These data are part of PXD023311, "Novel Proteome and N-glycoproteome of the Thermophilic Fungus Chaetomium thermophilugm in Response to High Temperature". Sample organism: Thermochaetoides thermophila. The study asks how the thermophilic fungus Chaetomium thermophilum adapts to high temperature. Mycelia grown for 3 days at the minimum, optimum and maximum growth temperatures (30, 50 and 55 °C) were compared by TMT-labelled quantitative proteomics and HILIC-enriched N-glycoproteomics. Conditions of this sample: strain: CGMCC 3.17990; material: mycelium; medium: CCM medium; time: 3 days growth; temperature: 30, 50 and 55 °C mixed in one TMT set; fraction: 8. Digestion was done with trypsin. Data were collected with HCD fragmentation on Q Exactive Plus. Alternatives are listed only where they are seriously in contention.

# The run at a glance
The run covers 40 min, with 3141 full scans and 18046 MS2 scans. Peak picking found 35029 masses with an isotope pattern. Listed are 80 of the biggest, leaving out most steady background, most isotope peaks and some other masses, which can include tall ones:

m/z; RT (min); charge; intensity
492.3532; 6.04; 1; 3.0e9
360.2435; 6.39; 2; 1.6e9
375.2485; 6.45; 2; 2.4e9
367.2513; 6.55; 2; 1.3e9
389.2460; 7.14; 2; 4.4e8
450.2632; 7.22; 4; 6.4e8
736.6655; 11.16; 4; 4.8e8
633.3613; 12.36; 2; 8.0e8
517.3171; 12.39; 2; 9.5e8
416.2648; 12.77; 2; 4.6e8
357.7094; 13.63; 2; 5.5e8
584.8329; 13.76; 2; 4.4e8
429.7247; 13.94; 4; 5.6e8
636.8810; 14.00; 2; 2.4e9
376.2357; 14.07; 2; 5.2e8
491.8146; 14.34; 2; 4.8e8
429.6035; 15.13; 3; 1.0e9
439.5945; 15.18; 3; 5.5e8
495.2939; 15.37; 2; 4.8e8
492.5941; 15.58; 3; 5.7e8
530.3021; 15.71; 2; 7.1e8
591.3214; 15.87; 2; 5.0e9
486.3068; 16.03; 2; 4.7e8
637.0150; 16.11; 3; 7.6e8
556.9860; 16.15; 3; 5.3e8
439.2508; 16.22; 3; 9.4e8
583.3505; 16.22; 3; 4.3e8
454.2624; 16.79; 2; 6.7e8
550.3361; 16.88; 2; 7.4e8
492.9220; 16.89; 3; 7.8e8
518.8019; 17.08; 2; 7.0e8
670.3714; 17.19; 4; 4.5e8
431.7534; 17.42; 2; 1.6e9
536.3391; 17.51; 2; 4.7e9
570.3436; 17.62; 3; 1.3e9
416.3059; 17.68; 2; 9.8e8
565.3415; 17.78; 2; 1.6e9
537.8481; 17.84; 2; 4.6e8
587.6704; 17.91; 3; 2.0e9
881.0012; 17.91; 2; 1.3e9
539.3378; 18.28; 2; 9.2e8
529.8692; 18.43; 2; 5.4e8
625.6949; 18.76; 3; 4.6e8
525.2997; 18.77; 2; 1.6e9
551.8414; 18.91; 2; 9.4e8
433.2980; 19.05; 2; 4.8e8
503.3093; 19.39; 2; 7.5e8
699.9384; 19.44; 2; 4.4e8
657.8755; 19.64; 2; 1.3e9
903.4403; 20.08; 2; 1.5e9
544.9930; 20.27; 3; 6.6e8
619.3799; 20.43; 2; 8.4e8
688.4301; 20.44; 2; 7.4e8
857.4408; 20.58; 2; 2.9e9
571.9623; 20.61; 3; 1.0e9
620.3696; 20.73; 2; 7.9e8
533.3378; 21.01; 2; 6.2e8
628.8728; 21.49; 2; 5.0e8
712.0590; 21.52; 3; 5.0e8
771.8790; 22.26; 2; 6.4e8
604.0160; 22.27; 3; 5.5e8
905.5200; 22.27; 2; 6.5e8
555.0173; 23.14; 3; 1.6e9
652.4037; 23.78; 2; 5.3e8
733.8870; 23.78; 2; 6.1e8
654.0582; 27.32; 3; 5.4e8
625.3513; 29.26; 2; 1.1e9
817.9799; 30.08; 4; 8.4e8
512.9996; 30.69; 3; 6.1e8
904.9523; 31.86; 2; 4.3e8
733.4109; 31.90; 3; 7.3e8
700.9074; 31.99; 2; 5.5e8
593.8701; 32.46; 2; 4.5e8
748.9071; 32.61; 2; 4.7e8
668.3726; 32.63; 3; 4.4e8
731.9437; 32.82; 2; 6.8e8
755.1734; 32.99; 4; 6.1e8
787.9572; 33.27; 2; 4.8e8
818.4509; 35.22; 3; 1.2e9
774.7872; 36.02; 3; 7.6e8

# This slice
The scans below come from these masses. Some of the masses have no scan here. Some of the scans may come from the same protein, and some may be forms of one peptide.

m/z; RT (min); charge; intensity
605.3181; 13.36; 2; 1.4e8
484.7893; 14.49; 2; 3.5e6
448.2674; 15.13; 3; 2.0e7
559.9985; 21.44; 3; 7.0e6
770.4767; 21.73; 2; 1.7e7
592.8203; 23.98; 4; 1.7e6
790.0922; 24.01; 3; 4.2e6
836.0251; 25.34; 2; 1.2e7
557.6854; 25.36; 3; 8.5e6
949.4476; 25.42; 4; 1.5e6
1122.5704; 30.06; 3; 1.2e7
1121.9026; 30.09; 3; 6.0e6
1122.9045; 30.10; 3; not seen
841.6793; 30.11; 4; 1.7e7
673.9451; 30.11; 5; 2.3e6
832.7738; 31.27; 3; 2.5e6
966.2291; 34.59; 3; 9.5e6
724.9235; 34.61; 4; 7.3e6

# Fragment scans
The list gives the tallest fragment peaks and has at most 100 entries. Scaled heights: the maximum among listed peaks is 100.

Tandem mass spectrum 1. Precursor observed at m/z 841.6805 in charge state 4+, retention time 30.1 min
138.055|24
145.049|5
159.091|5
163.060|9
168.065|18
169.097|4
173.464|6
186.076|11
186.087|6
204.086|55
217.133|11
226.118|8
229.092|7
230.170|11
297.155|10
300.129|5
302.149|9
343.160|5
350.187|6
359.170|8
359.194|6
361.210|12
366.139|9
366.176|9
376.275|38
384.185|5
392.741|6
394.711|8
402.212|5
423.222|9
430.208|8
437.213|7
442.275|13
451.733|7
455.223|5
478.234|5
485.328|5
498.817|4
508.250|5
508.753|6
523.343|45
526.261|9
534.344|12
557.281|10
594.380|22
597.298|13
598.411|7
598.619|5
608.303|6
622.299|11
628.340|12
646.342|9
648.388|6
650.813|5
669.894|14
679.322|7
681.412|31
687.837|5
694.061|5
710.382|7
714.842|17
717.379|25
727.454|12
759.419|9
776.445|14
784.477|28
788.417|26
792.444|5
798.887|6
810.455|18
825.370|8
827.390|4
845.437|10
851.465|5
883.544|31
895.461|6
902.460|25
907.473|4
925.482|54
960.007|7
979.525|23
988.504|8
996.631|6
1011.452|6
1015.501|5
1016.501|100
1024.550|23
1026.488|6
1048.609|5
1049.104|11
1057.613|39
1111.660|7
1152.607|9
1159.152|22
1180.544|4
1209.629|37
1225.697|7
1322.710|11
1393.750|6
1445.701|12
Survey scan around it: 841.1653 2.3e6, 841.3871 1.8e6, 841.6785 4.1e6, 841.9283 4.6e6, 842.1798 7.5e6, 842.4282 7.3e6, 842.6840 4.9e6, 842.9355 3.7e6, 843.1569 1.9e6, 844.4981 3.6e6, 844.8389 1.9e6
Peptide call: [TMT6plex]-MPSTAAGGNPFGGAPAGASAAALGQVDESAFK[TMT6plex]
Probability: 0.99
Peaks accounted for:
169.097 internal AP
186.087 internal GQ
226.118 internal GAP
229.092 internal GGN
230.170 intact tag
297.155 internal GAPA
300.129 internal AGGN
302.149 internal PFG
343.160 internal QVD
359.170 internal NPF
361.210 b(1)+
376.275 y(1)+
384.185 internal PAGAS
430.208 internal PFGGA
455.223 internal PAGASA
523.343 y(2)+
594.380 y(3)+
646.342 b(4)+
681.412 y(4)+
717.379 b(5)+
788.417 b(6)+
792.444 y(5)-H2O+
810.455 y(5)+
845.437 b(7)+
902.460 b(8)+
907.473 y(6)-H2O+
925.482 y(6)+
960.007 y(18)++
988.504 a(9)+
1016.501 b(9)+
1024.550 y(7)+
1152.607 y(8)+
1209.629 y(9)+
1322.710 y(10)+
1393.750 y(11)+
1445.701 b(14)+

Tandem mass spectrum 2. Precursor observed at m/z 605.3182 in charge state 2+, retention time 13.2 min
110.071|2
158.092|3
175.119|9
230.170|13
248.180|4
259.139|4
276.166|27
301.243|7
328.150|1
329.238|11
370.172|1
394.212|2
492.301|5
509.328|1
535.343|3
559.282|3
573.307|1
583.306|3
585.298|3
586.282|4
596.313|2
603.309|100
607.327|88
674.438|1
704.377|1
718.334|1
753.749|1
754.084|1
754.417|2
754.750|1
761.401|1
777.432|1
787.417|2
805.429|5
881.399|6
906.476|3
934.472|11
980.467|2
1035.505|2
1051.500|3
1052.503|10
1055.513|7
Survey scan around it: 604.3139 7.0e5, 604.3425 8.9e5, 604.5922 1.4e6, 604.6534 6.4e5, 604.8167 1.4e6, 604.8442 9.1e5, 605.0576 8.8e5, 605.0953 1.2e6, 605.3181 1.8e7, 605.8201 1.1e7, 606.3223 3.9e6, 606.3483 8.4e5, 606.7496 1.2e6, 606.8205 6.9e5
Peptide call: [TMT6plex]-VYDPTETR
Probability: 0.99
Peaks accounted for:
158.092 y(1)-NH3+
175.119 y(1)+
230.170 intact tag
259.139 y(2)-NH3+
276.166 y(2)+
301.243 a(1)+
328.150 internal PTE
329.238 b(1)+
492.301 b(2)+
585.298 y(5)-H2O+
586.282 y(5)-NH3+
596.313 precursor-H2O++
603.309 y(5)+
607.327 b(3)+
704.377 b(4)+
718.334 y(6)+
777.432 a(5)+
787.417 b(5)-H2O+
805.429 b(5)+
881.399 y(7)+
906.476 a(6)+
934.472 b(6)+

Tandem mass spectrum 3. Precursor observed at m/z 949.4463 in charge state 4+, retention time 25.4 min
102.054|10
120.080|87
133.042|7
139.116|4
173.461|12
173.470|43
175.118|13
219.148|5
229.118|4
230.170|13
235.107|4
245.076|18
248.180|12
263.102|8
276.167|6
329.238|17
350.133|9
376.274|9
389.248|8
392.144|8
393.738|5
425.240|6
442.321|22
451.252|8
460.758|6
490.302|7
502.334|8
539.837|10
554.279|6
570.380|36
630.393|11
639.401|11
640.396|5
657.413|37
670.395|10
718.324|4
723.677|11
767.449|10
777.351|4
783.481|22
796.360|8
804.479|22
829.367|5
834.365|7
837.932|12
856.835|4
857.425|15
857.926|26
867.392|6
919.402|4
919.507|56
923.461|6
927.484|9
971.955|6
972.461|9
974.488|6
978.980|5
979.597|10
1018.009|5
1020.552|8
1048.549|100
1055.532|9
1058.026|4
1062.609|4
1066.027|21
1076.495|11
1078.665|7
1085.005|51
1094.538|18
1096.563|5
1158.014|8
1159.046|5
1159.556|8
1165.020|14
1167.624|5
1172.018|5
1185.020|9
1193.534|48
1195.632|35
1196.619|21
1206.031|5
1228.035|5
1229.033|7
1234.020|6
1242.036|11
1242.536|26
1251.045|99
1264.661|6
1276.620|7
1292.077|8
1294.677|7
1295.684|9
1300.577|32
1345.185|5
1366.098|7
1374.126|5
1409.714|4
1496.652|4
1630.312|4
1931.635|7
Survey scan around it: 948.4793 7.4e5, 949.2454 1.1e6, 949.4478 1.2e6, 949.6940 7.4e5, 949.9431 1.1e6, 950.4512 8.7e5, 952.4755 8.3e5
Peptide call: [TMT6plex]-VIQSFDEFVN[Deamidated]GC[Carbamidomethyl]PENDREANSTQC[Carbamidomethyl]HQLLTR
Probability: 0.98
Peaks accounted for:
102.054 imm. E
120.080 imm. F
133.042 imm. C(cam)
175.118 y(1)+
230.170 intact tag
235.107 internal SF
245.076 internal DE
263.102 internal FD
276.167 y(2)+
329.238 b(1)+
350.133 internal SFD
389.248 y(3)+
392.144 internal FDE
442.321 b(2)+
502.334 y(4)+
570.380 b(3)+
630.393 y(5)+
639.401 b(4)-H2O+
657.413 b(4)+
723.677 y(18)+++
767.449 y(6)+
804.479 b(5)+
834.365 y(21)+++
857.425 y(14)++
857.926 y(14)++ 13C
867.392 y(22)+++
919.507 b(6)+
927.484 y(7)+
971.955 y(16)++
972.461 y(16)++ 13C
1020.552 a(7)+
1048.549 b(7)+
1055.532 y(8)+
1076.495 y(18)-NH3++
1085.005 y(18)++
1165.020 y(19)++
1185.020 y(20)-NH3++
1193.534 y(20)++
1242.036 y(21)-H2O++
1242.536 y(21)-NH3++
1251.045 y(21)++
1292.077 y(22)-NH3++
1294.677 b(9)+
1295.684 b(9)+ 13C
1300.577 y(22)++
1374.126 y(23)++
1409.714 b(10)+

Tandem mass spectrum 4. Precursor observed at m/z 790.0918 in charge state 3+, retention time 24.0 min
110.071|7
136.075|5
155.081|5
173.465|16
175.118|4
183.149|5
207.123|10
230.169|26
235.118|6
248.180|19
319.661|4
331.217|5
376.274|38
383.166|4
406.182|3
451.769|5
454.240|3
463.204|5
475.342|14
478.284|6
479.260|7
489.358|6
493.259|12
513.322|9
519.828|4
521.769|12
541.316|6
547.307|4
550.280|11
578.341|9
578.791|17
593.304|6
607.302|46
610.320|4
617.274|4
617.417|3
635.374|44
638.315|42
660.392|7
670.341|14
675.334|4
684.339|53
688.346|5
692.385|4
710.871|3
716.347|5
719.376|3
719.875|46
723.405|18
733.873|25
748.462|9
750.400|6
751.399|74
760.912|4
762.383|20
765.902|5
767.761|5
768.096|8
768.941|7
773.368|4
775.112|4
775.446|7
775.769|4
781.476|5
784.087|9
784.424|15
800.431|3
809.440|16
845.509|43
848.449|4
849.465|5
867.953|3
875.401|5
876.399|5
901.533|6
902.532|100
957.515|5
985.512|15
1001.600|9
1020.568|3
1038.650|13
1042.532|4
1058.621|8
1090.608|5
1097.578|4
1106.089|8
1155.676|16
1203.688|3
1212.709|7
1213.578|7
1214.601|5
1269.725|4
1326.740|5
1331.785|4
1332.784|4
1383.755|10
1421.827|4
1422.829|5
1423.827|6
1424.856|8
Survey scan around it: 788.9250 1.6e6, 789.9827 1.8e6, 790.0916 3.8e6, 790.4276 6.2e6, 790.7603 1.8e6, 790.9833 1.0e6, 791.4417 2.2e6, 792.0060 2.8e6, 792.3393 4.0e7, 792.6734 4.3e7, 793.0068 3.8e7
Peptide call: [TMT6plex]-TFC[Carbamidomethyl]IPHGGGGPGVGPIC[Carbamidomethyl]VK[TMT6plex]
Probability: 0.99
Peaks accounted for:
110.071 imm. H
155.081 internal GP
207.123 internal PH-CO
230.169 intact tag
235.118 internal PH
331.217 b(1)+
376.274 y(1)+
406.182 internal PHGGG
451.769 y(6)++
463.204 internal PHGGGG
475.342 y(2)+
478.284 b(2)+
493.259 b(6)++
521.769 b(7)++
550.280 b(8)++
578.341 y(9)++
578.791 b(9)++
607.302 b(10)++
610.320 a(3)+
635.374 y(3)+
638.315 b(3)+
675.334 b(12)-H2O++
684.339 b(12)++
692.385 y(13)++
723.405 a(4)+
733.873 b(13)++
748.462 y(4)+
751.399 b(4)+
760.912 y(14)++
762.383 b(14)++
784.087 precursor-H2O+++
784.424 precursor-NH3+++
809.440 y(15)++
845.509 y(5)+
848.449 b(5)+
902.532 y(6)+
957.515 a(6)+
985.512 b(6)+
1001.600 y(7)+
1042.532 b(7)+
1058.621 y(8)+
1155.676 y(9)+
1269.725 y(11)+
1326.740 y(12)+
1383.755 y(13)+

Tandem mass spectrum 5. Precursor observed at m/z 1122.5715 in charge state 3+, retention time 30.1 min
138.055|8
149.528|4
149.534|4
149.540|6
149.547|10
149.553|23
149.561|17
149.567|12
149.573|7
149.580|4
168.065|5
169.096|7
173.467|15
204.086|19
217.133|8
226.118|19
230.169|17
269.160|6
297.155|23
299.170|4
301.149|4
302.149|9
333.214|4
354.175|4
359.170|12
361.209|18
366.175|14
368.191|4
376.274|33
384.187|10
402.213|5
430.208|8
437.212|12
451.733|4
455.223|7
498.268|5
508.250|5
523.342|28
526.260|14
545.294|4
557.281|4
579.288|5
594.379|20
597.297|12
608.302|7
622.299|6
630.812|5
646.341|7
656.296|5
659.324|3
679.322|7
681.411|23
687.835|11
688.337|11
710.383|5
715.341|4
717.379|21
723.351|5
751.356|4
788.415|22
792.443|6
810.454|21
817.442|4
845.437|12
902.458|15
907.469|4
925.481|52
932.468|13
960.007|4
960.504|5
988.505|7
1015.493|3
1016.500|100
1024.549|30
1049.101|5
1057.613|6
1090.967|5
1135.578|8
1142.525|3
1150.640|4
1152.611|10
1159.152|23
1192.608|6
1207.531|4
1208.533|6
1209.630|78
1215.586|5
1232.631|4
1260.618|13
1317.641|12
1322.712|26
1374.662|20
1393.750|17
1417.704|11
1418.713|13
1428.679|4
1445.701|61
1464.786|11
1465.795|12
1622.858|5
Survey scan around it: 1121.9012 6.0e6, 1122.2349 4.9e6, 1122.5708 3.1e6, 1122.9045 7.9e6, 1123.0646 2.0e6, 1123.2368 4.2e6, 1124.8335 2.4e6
Peptide call: [TMT6plex]-MPSTAAGGNPFGGAPAGASAAALGQVDESAFK[TMT6plex] picked at isotope +2
Probability: 0.99
Peaks accounted for:
169.096 internal AP
226.118 internal GAP
230.169 intact tag
297.155 internal GAPA
299.170 internal LGQ
301.149 internal TAAG
302.149 internal PFG
333.214 a(1)+
359.170 internal NPF
361.209 b(1)+
376.274 y(1)+
384.187 internal PAGAS
430.208 internal PFGGA
455.223 internal PAGASA
523.342 y(2)+
545.294 b(3)+
594.379 y(3)+
646.341 b(4)+
681.411 y(4)+
717.379 b(5)+
788.415 b(6)+
792.443 y(5)-H2O+
810.454 y(5)+
817.442 a(7)+
845.437 b(7)+
902.458 b(8)+
907.469 y(6)-H2O+
925.481 y(6)+
960.007 y(18)++
960.504 y(18)++ 13C
988.505 a(9)+
1016.500 b(9)+
1024.549 y(7)+
1135.578 y(8)-NH3+
1152.611 y(8)+
1192.608 y(9)-NH3+
1209.630 y(9)+
1232.631 a(11)+
1260.618 b(11)+
1317.641 b(12)+
1322.712 y(10)+
1374.662 b(13)+
1393.750 y(11)+
1417.704 a(14)+
1418.713 a(14)+ 13C
1428.679 b(14)-NH3+
1445.701 b(14)+
1464.786 y(12)+
1465.795 y(12)+ 13C
1622.858 y(14)+

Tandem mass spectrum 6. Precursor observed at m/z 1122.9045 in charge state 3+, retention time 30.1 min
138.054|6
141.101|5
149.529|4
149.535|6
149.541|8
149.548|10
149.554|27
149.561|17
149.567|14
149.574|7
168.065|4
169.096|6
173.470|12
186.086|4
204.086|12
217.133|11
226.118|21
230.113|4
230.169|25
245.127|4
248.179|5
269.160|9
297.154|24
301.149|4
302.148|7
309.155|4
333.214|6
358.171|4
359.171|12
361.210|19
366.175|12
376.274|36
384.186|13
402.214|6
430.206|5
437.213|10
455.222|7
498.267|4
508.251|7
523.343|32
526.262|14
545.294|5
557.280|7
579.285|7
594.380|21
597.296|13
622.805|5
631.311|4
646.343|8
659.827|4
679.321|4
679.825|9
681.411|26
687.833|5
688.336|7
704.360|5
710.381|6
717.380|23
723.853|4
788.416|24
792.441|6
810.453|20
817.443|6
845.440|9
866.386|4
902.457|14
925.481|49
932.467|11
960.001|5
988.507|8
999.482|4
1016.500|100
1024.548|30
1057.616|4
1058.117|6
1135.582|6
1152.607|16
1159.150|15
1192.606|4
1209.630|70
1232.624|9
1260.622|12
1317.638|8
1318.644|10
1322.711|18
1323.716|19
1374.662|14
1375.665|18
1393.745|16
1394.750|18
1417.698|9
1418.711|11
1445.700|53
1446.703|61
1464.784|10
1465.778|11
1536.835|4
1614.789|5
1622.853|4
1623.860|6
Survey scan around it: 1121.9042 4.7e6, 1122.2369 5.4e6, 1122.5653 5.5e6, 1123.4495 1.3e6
Peptide call: [TMT6plex]-MPSTAAGGNPFGGAPAGASAAALGQVDESAFK[TMT6plex] picked at isotope +3
Probability: 0.99
Peaks accounted for:
141.101 internal AP-CO
169.096 internal AP
186.086 internal GQ
217.133 internal PF-CO
226.118 internal GAP
230.113 internal ASA
230.169 intact tag
245.127 internal PF
297.154 internal GAPA
301.149 internal TAAG
302.148 internal PFG
333.214 a(1)+
359.171 internal NPF
361.210 b(1)+
376.274 y(1)+
384.186 internal PAGAS
430.206 internal PFGGA
455.222 internal PAGASA
523.343 y(2)+
545.294 b(3)+
594.380 y(3)+
646.343 b(4)+
681.411 y(4)+
717.380 b(5)+
788.416 b(6)+
792.441 y(5)-H2O+
810.453 y(5)+
817.443 a(7)+
845.440 b(7)+
902.457 b(8)+
925.481 y(6)+
960.001 y(18)++
988.507 a(9)+
999.482 b(9)-NH3+
1016.500 b(9)+
1024.548 y(7)+
1135.582 y(8)-NH3+
1152.607 y(8)+
1192.606 y(9)-NH3+
1209.630 y(9)+
1232.624 a(11)+
1260.622 b(11)+
1317.638 b(12)+
1318.644 b(12)+ 13C
1322.711 y(10)+
1323.716 y(10)+ 13C
1374.662 b(13)+
1375.665 b(13)+ 13C
1393.745 y(11)+
1394.750 y(11)+ 13C
1417.698 a(14)+
1418.711 a(14)+ 13C
1445.700 b(14)+
1446.703 b(14)+ 13C
1464.784 y(12)+
1465.778 y(12)+ 13C
1622.853 y(14)+
1623.860 y(14)+ 13C

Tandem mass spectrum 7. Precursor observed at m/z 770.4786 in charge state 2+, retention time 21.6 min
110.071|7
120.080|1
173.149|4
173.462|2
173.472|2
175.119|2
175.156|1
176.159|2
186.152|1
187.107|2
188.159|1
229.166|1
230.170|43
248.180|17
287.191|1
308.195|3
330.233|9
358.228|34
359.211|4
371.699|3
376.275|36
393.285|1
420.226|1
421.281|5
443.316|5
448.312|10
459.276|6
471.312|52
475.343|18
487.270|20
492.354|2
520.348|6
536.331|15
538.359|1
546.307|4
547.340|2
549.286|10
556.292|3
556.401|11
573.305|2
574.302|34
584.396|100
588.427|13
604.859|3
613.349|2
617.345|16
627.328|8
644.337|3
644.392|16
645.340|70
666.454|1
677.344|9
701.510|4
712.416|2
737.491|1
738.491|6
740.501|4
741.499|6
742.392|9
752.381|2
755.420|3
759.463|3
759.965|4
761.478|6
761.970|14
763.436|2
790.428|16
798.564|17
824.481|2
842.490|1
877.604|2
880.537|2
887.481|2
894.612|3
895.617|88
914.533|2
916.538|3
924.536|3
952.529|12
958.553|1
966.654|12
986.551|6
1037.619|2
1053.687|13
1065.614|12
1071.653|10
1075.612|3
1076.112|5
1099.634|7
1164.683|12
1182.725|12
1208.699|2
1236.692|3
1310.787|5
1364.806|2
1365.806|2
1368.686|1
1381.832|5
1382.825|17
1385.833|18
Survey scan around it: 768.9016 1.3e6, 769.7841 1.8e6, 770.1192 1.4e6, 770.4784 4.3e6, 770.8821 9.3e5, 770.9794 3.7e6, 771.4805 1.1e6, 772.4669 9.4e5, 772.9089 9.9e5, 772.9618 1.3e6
Peptide call: [TMT6plex]-QESAPPLLVK[TMT6plex]
Probability: 0.99
Peaks accounted for:
230.170 intact tag
308.195 internal PPL
330.233 a(1)+
358.228 b(1)+
376.275 y(1)+
421.281 internal PPLL
448.312 y(6)++
459.276 a(2)+
475.343 y(2)+
487.270 b(2)+
520.348 internal PPLLV
546.307 a(3)+
556.292 b(3)-H2O+
574.302 b(3)+
588.427 y(3)+
617.345 a(4)+
627.328 b(4)-H2O+
645.340 b(4)+
701.510 y(4)+
742.392 b(5)+
761.478 precursor-H2O++
761.970 precursor-NH3++
798.564 y(5)+
895.617 y(6)+
924.536 a(7)+
952.529 b(7)+
966.654 y(7)+
1037.619 a(8)+
1053.687 y(8)+
1065.614 b(8)+
1164.683 b(9)+
1182.725 y(9)+

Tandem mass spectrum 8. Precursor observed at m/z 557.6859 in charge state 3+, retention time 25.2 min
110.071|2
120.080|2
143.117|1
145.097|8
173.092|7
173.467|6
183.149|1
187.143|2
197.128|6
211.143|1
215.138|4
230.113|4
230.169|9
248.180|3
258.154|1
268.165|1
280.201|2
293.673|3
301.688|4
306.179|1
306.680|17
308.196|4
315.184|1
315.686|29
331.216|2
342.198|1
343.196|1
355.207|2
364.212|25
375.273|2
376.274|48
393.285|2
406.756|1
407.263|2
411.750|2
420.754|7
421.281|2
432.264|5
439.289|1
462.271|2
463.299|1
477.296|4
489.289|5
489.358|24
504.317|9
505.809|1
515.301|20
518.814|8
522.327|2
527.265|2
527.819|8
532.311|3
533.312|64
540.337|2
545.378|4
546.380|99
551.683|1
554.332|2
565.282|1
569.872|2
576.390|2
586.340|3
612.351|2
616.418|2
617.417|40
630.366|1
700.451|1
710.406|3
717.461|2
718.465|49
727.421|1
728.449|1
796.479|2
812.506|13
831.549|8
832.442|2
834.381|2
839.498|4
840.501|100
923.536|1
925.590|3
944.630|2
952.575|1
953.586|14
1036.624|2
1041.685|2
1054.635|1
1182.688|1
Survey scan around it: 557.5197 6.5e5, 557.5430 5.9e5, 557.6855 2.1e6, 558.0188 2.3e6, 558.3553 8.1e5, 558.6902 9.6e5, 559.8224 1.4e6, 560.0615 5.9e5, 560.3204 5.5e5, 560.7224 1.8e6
Peptide call: [TMT6plex]-TTTPPLITAGLK[TMT6plex]
Probability: 0.99
Peaks accounted for:
145.097 internal TA-CO
173.092 internal TA
183.149 internal PL-CO
187.143 internal IT-CO
197.128 internal IT-H2O
211.143 internal PL
215.138 internal IT
230.113 internal TAG
230.169 intact tag
308.196 internal PPL
331.216 b(1)+
343.196 internal ITAG
376.274 y(1)+
421.281 internal PPLI
432.264 b(2)+
489.358 y(2)+
515.301 b(3)-H2O+
522.327 internal PPLIT
533.312 b(3)+
546.380 y(3)+
551.683 precursor-H2O+++
569.872 y(9)++
612.351 b(4)-H2O+
617.417 y(4)+
630.366 b(4)+
700.451 y(5)-H2O+
718.465 y(5)+
727.421 b(5)+
812.506 a(6)+
831.549 y(6)+
840.501 b(6)+
925.590 a(7)+
944.630 y(7)+
953.586 b(7)+
1036.624 b(8)-H2O+
1041.685 y(8)+
1054.635 b(8)+
1182.688 b(10)+

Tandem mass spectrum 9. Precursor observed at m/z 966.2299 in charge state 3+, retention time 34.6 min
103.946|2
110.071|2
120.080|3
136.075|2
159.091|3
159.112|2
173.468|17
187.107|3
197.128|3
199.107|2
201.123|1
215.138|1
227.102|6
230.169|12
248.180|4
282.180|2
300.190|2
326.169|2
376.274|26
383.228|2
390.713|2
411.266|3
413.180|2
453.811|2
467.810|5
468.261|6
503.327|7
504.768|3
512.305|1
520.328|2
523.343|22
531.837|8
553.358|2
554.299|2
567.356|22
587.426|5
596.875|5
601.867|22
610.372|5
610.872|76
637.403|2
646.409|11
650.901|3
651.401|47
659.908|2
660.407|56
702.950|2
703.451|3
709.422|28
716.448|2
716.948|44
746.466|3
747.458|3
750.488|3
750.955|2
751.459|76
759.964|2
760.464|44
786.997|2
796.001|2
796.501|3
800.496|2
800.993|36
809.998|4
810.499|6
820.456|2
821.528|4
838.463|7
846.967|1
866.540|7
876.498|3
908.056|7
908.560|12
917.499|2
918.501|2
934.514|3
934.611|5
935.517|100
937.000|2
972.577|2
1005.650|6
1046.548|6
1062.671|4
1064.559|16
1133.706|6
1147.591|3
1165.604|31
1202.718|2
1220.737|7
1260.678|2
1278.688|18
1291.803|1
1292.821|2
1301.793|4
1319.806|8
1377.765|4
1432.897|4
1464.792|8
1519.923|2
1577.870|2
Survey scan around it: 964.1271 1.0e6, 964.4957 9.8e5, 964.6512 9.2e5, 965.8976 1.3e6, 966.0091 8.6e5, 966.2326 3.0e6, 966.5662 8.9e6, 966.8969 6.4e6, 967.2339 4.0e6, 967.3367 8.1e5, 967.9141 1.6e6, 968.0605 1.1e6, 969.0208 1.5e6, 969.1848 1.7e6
Peptide call: [TMT6plex]-K[TMT6plex]YALAGASVISVLTEPEWFK[TMT6plex]
Probability: 0.99
Peaks accounted for:
120.080 imm. F
136.075 imm. Y
159.091 imm. W
159.112 internal SV-CO
187.107 internal SV
197.128 internal LT-H2O
199.107 internal EP-CO
201.123 internal IS
215.138 internal LT
227.102 internal EP
230.169 intact tag
282.180 internal SVI-H2O
300.190 internal SVI
376.274 y(1)+
411.266 b(3)++
413.180 internal PEW
467.810 b(4)++
468.261 y(5)++
503.327 b(5)++
523.343 y(2)+
531.837 b(6)++
567.356 b(7)++
587.426 b(1)+
601.867 b(8)-H2O++
610.872 b(8)++
651.401 b(9)-H2O++
660.407 b(9)++
709.422 y(3)+
716.948 b(10)++
750.488 b(2)+
751.459 b(11)-H2O++
760.464 b(11)++
800.993 b(12)-H2O++
809.998 b(12)++
810.499 b(12)++ 13C
820.456 y(4)-H2O+
821.528 b(3)+
838.463 y(4)+
866.540 b(13)++
908.056 b(14)-H2O++
908.560 b(14)-H2O++ 13C
917.499 y(5)-H2O+
918.501 y(5)-H2O+ 13C
934.611 b(4)+
935.517 y(5)+
972.577 b(15)-H2O++
1005.650 b(5)+
1046.548 y(6)-H2O+
1062.671 b(6)+
1064.559 y(6)+
1133.706 b(7)+
1147.591 y(7)-H2O+
1165.604 y(7)+
1202.718 b(8)-H2O+
1220.737 b(8)+
1260.678 y(8)-H2O+
1278.688 y(8)+
1291.803 a(9)+
1301.793 b(9)-H2O+
1319.806 b(9)+
1377.765 y(9)+
1432.897 b(10)+
1464.792 y(10)+
1519.923 b(11)+
1577.870 y(11)+

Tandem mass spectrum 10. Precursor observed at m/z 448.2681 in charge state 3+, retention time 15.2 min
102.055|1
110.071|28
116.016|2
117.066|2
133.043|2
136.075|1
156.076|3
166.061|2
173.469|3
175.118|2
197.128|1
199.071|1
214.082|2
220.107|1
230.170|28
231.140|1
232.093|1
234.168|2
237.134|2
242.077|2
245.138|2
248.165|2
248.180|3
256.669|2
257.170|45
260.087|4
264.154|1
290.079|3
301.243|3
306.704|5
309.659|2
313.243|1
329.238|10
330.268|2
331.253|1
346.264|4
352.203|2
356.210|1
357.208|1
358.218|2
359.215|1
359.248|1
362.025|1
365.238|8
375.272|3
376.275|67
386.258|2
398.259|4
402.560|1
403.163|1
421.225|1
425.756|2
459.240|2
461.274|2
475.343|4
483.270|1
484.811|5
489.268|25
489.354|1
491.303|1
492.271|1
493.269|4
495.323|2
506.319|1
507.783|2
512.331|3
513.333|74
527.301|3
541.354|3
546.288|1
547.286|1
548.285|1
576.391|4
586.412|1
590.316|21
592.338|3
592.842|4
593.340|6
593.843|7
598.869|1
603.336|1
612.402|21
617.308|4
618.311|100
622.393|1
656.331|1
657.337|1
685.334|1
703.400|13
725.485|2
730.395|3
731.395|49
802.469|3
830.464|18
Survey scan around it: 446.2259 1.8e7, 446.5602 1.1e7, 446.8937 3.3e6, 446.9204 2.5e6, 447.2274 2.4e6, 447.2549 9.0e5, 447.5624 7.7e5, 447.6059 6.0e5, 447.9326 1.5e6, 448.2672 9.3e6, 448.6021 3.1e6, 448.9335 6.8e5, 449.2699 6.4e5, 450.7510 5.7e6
Peptide call: [TMT6plex]-VC[Carbamidomethyl]EIVHK[TMT6plex]
Probability: 0.99
Peaks accounted for:
102.055 imm. E
110.071 imm. H
133.043 imm. C(cam)
230.170 intact tag
237.134 internal VH
257.170 y(2)++
290.079 internal C[Carbamidomethyl]E
301.243 a(1)+
306.704 y(3)++
329.238 b(1)+
359.248 y(1)-NH3+
376.275 y(1)+
403.163 internal C[Carbamidomethyl]EI
461.274 a(2)+
489.268 b(2)+
495.323 y(2)-H2O+
507.783 y(6)++
513.333 y(2)+
590.316 a(3)+
612.402 y(3)+
618.311 b(3)+
703.400 a(4)+
725.485 y(4)+
731.395 b(4)+
802.469 a(5)+
830.464 b(5)+

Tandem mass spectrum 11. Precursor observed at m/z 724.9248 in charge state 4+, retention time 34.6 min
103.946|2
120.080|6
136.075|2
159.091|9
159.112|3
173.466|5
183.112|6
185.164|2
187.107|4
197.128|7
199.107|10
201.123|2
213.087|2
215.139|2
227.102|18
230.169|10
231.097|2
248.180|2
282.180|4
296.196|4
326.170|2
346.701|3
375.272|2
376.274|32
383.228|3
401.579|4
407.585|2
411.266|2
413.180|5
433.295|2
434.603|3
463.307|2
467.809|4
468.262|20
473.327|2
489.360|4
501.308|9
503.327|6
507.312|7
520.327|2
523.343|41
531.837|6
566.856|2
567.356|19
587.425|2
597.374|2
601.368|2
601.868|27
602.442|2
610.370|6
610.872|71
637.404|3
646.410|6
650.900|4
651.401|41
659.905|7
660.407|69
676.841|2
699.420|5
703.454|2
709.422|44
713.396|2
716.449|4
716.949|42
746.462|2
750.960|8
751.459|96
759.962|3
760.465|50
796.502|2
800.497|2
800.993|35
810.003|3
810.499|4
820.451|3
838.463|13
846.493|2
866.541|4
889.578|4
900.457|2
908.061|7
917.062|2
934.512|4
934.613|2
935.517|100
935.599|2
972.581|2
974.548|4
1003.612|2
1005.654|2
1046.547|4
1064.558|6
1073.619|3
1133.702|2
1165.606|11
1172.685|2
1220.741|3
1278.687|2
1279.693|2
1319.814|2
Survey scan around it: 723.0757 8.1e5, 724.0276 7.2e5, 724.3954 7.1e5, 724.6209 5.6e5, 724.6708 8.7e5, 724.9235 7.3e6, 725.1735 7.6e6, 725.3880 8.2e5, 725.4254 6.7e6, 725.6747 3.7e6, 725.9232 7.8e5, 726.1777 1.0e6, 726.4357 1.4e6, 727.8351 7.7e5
The same neutral mass as scan 9, in a different charge state and at about the same time. The peaks in common include that scan's y(2)+, y(3)+, y(4)+, y(5)+, y(5)++, y(6)+, y(7)+ and y(8)+.
Peptide call: [TMT6plex]-K[TMT6plex]YALAGASVISVLTEPEWFK[TMT6plex]
Probability: 0.99
Peaks accounted for:
120.080 imm. F
136.075 imm. Y
159.091 imm. W
159.112 internal SV-CO
183.112 internal IS-H2O
187.107 internal SV
197.128 internal LT-H2O
199.107 internal EP-CO
201.123 internal IS
213.087 internal TE-H2O
215.139 internal LT
227.102 internal EP
230.169 intact tag
231.097 internal TE
346.701 y(3)-NH3++
376.274 y(1)+
411.266 b(3)++
413.180 internal PEW
467.809 b(4)++
468.262 y(5)++
503.327 b(5)++
523.343 y(2)+
531.837 b(6)++
567.356 b(7)++
587.425 b(1)+
601.868 b(8)-H2O++
610.872 b(8)++
651.401 b(9)-H2O++
660.407 b(9)++
709.422 y(3)+
716.949 b(10)++
751.459 b(11)-H2O++
760.465 b(11)++
800.993 b(12)-H2O++
810.003 b(12)++
810.499 b(12)++ 13C
820.451 y(4)-H2O+
838.463 y(4)+
866.541 b(13)++
908.061 b(14)-H2O++
917.062 b(14)++
934.613 b(4)+
935.517 y(5)+
972.581 b(15)-H2O++
1005.654 b(5)+
1046.547 y(6)-H2O+
1064.558 y(6)+
1133.702 b(7)+
1165.606 y(7)+
1220.741 b(8)+
1278.687 y(8)+
1279.693 y(8)+ 13C
1319.814 b(9)+
Probably co-isolated: [TMT6plex]-VLAGEFQVVNPWLLK[TMT6plex] (3+), giving y(2)+ 489.360, y(3)+ 602.442, b(5)+ 699.420, b(6)+ 846.493, b(7)+ 974.548, b(8)+ 1073.619, b(9)+ 1172.685

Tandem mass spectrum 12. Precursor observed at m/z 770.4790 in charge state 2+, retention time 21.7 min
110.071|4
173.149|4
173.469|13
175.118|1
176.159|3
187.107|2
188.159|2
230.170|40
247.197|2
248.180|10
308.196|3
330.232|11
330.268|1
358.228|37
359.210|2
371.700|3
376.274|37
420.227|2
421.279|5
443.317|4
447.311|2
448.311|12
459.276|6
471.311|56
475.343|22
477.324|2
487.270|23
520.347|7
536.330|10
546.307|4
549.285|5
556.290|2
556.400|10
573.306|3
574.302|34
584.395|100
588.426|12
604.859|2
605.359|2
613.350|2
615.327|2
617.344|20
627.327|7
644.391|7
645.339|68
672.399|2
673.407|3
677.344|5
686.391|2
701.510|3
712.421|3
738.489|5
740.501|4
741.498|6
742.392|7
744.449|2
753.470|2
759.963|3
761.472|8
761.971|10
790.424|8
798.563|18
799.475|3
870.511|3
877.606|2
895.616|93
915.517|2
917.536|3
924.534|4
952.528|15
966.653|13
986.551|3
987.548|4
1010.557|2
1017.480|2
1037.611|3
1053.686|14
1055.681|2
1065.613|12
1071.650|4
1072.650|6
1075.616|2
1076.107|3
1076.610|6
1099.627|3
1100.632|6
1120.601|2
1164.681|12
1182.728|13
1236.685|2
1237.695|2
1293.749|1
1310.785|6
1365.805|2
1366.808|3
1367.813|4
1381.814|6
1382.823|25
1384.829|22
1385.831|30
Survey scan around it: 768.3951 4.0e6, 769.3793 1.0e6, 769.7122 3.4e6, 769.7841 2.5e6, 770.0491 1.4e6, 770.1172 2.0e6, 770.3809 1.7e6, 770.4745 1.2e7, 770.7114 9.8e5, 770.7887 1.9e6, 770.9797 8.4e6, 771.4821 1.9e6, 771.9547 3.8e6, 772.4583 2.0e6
Same precursor as scan 7 and at about the same time. Recurring here: scan 7's y(3)+, y(4)+, y(5)+, y(6)+, y(6)++, y(7)+, y(8)+ and y(9)+.
Peptide call: [TMT6plex]-QESAPPLLVK[TMT6plex]
Probability: 0.99
Peaks accounted for:
230.170 intact tag
308.196 internal PPL
330.232 a(1)+
358.228 b(1)+
376.274 y(1)+
421.279 internal PPLL
448.311 y(6)++
459.276 a(2)+
475.343 y(2)+
487.270 b(2)+
520.347 internal PPLLV
546.307 a(3)+
556.290 b(3)-H2O+
574.302 b(3)+
588.426 y(3)+
617.344 a(4)+
627.327 b(4)-H2O+
645.339 b(4)+
701.510 y(4)+
742.392 b(5)+
761.472 precursor-H2O++
761.971 precursor-NH3++
798.563 y(5)+
895.616 y(6)+
924.534 a(7)+
952.528 b(7)+
966.653 y(7)+
1037.611 a(8)+
1053.686 y(8)+
1065.613 b(8)+
1164.681 b(9)+
1182.728 y(9)+

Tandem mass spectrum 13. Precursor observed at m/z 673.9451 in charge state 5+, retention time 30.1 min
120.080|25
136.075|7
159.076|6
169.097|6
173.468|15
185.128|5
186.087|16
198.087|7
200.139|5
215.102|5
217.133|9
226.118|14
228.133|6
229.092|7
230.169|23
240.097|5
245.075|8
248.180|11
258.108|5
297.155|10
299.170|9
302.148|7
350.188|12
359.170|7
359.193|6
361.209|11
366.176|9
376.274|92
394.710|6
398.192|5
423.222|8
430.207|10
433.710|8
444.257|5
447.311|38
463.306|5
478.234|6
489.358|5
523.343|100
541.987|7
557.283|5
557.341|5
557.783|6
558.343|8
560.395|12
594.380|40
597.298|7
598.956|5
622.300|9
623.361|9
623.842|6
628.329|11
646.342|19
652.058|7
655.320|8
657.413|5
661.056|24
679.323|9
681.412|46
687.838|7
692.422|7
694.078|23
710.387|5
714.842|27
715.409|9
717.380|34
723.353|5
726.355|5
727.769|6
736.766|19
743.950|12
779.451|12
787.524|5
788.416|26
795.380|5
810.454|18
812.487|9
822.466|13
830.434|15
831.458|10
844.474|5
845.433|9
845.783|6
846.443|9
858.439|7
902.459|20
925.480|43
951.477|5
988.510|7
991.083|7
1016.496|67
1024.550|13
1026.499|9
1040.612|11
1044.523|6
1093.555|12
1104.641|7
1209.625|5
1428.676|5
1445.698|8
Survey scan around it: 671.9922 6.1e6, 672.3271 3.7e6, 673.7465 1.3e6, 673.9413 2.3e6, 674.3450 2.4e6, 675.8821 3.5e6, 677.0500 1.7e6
Peptide call: [TMT6plex]-MPSTAAGGNPFGGAPAGASAAALGQVDESAFK[TMT6plex] picked at isotope +2
Probability: 0.99
Peaks accounted for:
120.080 imm. F
159.076 internal AS
169.097 internal AP
185.128 internal AL
186.087 internal GQ
200.139 internal QV-CO
215.102 internal VD
226.118 internal GAP
228.133 internal QV
229.092 internal GGN
230.169 intact tag
245.075 internal DE
297.155 internal GAPA
299.170 internal LGQ
302.148 internal PFG
359.170 internal NPF
361.209 b(1)+
376.274 y(1)+
430.207 internal PFGGA
523.343 y(2)+
594.380 y(3)+
628.329 b(4)-H2O+
646.342 b(4)+
681.412 y(4)+
717.380 b(5)+
788.416 b(6)+
810.454 y(5)+
845.433 b(7)+
846.443 b(7)+ 13C
902.459 b(8)+
925.480 y(6)+
988.510 a(9)+
1016.496 b(9)+
1024.550 y(7)+
1209.625 y(9)+
1428.676 b(14)-NH3+
1445.698 b(14)+

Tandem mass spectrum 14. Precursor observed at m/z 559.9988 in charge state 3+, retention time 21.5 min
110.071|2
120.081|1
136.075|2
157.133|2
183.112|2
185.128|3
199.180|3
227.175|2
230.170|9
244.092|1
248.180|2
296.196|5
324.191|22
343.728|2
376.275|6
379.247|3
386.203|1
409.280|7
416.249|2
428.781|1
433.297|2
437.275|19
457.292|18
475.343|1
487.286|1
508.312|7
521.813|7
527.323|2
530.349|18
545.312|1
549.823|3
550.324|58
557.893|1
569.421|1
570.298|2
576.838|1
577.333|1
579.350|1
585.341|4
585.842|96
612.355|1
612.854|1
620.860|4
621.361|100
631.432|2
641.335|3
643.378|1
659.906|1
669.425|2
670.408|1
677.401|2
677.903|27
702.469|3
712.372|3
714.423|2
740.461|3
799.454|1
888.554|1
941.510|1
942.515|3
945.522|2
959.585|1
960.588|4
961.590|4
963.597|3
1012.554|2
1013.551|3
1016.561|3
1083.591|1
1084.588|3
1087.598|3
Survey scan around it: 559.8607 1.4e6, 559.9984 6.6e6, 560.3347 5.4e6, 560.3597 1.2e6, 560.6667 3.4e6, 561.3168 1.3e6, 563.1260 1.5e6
Peptide call: unassigned

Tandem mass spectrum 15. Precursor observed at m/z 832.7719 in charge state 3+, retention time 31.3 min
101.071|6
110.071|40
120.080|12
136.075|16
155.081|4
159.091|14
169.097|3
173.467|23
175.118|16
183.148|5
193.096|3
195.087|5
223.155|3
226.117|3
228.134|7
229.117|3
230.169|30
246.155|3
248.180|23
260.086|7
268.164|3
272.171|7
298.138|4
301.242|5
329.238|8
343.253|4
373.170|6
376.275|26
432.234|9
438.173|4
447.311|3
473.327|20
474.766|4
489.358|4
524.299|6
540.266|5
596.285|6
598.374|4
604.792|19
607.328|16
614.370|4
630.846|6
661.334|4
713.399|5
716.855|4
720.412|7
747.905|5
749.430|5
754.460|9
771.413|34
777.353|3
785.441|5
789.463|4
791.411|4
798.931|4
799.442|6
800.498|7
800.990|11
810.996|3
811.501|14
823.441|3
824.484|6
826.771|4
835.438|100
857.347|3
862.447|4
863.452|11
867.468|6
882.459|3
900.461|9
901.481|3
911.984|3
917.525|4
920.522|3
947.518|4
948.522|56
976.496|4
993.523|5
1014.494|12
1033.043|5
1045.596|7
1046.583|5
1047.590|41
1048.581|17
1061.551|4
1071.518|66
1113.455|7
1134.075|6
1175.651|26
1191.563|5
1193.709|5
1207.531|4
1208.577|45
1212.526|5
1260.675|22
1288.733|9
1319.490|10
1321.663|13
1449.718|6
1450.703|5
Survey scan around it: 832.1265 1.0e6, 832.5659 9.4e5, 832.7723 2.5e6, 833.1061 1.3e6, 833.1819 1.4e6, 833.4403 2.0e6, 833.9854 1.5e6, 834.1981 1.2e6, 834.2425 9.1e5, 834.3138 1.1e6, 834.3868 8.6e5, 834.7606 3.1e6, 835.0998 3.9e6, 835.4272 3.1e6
Peptide call: [TMT6plex]-VYDLDIVQLHGNEPLEWAR
Probability: 0.99
Peaks accounted for:
101.071 imm. Q
110.071 imm. H
136.075 imm. Y
159.091 imm. W
175.118 y(1)+
195.087 internal HG
228.134 internal VQ
229.117 internal DL
230.169 intact tag
246.155 y(2)+
301.242 a(1)+
329.238 b(1)+
432.234 y(3)+
438.173 internal HGNE
596.285 y(10)-NH3++
604.792 y(10)++
607.328 b(3)+
661.334 y(11)++
713.399 b(10)++
716.855 y(12)-NH3++
720.412 b(4)+
771.413 y(6)+
798.931 b(12)++
826.771 precursor-H2O+++
835.438 b(5)+
863.452 b(13)++
900.461 y(7)+
911.984 b(14)++
920.522 a(6)+
948.522 b(6)+
1014.494 y(8)+
1033.043 b(16)++
1047.590 b(7)+
1071.518 y(9)+
1175.651 b(8)+
1208.577 y(10)+
1288.733 b(9)+
1321.663 y(11)+
1449.718 y(12)+

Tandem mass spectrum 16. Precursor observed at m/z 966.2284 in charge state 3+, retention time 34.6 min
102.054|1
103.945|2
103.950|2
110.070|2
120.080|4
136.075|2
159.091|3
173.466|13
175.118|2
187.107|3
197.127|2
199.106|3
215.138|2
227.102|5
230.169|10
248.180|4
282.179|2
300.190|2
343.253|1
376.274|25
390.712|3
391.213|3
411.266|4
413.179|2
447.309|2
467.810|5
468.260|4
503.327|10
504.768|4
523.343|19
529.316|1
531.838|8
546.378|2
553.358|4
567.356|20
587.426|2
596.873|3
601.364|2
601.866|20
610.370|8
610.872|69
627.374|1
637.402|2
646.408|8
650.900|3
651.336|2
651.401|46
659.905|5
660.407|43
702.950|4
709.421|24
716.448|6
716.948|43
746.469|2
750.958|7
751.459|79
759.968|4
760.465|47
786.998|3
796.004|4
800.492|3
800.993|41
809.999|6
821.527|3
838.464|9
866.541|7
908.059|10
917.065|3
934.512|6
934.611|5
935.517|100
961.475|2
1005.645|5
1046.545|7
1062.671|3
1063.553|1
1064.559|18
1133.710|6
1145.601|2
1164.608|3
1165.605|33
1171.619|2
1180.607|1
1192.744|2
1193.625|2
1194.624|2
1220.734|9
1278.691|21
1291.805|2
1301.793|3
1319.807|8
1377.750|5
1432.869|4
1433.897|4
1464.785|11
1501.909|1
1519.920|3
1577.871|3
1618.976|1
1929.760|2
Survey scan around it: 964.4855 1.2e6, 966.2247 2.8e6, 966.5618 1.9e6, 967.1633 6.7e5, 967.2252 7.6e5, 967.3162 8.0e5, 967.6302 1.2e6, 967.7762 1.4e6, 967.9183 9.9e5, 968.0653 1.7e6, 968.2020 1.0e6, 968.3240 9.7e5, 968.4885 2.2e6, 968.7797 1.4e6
The same precursor as scan 9 and at about the same time. Recurring here: that scan's y(5)+, y(5)++, y(6)+, y(7)+, y(8)+, y(9)+, y(10)+ and y(11)+.
Peptide call: [TMT6plex]-K[TMT6plex]YALAGASVISVLTEPEWFK[TMT6plex]
Probability: 0.99
Peaks accounted for:
102.054 imm. E
120.080 imm. F
136.075 imm. Y
159.091 imm. W
187.107 internal SV
197.127 internal LT-H2O
199.106 internal EP-CO
215.138 internal LT
227.102 internal EP
230.169 intact tag
282.179 internal SVI-H2O
300.190 internal SVI
376.274 y(1)+
411.266 b(3)++
413.179 internal PEW
467.810 b(4)++
468.260 y(5)++
503.327 b(5)++
523.343 y(2)+
531.838 b(6)++
567.356 b(7)++
587.426 b(1)+
601.866 b(8)-H2O++
610.872 b(8)++
651.401 b(9)-H2O++
660.407 b(9)++
709.421 y(3)+
716.948 b(10)++
751.459 b(11)-H2O++
760.465 b(11)++
800.993 b(12)-H2O++
809.999 b(12)++
821.527 b(3)+
838.464 y(4)+
866.541 b(13)++
908.059 b(14)-H2O++
917.065 b(14)++
934.611 b(4)+
935.517 y(5)+
1005.645 b(5)+
1046.545 y(6)-H2O+
1062.671 b(6)+
1064.559 y(6)+
1133.710 b(7)+
1165.605 y(7)+
1192.744 a(8)+
1220.734 b(8)+
1278.691 y(8)+
1291.805 a(9)+
1301.793 b(9)-H2O+
1319.807 b(9)+
1377.750 y(9)+
1464.785 y(10)+
1501.909 b(11)-H2O+
1519.920 b(11)+
1577.871 y(11)+
1618.976 b(12)+

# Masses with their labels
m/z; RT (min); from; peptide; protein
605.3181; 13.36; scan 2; [TMT6plex]-VYDPTETR; DUF2433 domain-containing protein (G0S8V0)
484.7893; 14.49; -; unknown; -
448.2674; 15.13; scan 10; [TMT6plex]-VC[Carbamidomethyl]EIVHK[TMT6plex]; Glycine cleavage system P protein (G0S0R1)
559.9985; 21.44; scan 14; unknown; -
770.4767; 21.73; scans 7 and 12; [TMT6plex]-QESAPPLLVK[TMT6plex]; Multifunctional tryptophan biosynthesis protein (G0SFH6)
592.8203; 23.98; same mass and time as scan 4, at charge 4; [TMT6plex]-TFC[Carbamidomethyl]IPHGGGGPGVGPIC[Carbamidomethyl]VK[TMT6plex]; Glycine cleavage system P protein (G0S0R1)
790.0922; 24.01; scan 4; [TMT6plex]-TFC[Carbamidomethyl]IPHGGGGPGVGPIC[Carbamidomethyl]VK[TMT6plex]; Glycine cleavage system P protein (G0S0R1)
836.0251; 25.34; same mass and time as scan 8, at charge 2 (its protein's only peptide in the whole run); [TMT6plex]-TTTPPLITAGLK[TMT6plex]; Vacuolar protein sorting-associated protein 35 (G0S709) (rests on one peptide)
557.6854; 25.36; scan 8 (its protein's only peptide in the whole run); [TMT6plex]-TTTPPLITAGLK[TMT6plex]; Vacuolar protein sorting-associated protein 35 (G0S709) (rests on one peptide)
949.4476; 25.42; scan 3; [TMT6plex]-VIQSFDEFVN[Deamidated]GC[Carbamidomethyl]PENDREANSTQC[Carbamidomethyl]HQLLTR; Glycine cleavage system P protein (G0S0R1)
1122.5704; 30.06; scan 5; [TMT6plex]-MPSTAAGGNPFGGAPAGASAAALGQVDESAFK[TMT6plex] picked at isotope +2; DUF2433 domain-containing protein (G0S8V0)
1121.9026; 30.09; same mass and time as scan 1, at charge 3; [TMT6plex]-MPSTAAGGNPFGGAPAGASAAALGQVDESAFK[TMT6plex]; DUF2433 domain-containing protein (G0S8V0)
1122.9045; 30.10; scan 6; [TMT6plex]-MPSTAAGGNPFGGAPAGASAAALGQVDESAFK[TMT6plex] picked at isotope +3; DUF2433 domain-containing protein (G0S8V0)
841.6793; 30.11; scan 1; [TMT6plex]-MPSTAAGGNPFGGAPAGASAAALGQVDESAFK[TMT6plex]; DUF2433 domain-containing protein (G0S8V0)
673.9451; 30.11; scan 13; [TMT6plex]-MPSTAAGGNPFGGAPAGASAAALGQVDESAFK[TMT6plex] picked at isotope +2; DUF2433 domain-containing protein (G0S8V0)
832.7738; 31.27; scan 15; [TMT6plex]-VYDLDIVQLHGNEPLEWAR; Multifunctional tryptophan biosynthesis protein (G0SFH6)
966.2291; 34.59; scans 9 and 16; [TMT6plex]-K[TMT6plex]YALAGASVISVLTEPEWFK[TMT6plex]; Multifunctional tryptophan biosynthesis protein (G0SFH6)
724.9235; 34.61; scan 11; [TMT6plex]-K[TMT6plex]YALAGASVISVLTEPEWFK[TMT6plex]; Multifunctional tryptophan biosynthesis protein (G0SFH6)

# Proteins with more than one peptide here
- Scans 1, 2, 5, 6 and 13: 2 peptides of DUF2433 domain-containing protein (CTHT_0043510, G0S8V0, Chaetomium thermophilum). These scans cover residues 338-345 and 442-473 of its 803 residues.
- Scans 3, 4 and 10: 3 peptides of Glycine cleavage system P protein (CTHT_0010930, G0S0R1, Chaetomium thermophilum). These scans cover residues 533-562, 782-788 and 824-842 of its 1079 residues.
- Scans 7, 9, 11, 12, 15 and 16: 3 peptides of Multifunctional tryptophan biosynthesis protein (CTHT_0070860, G0SFH6, Chaetomium thermophilum). These scans cover residues 326-345, 522-531 and 641-659 of its 775 residues.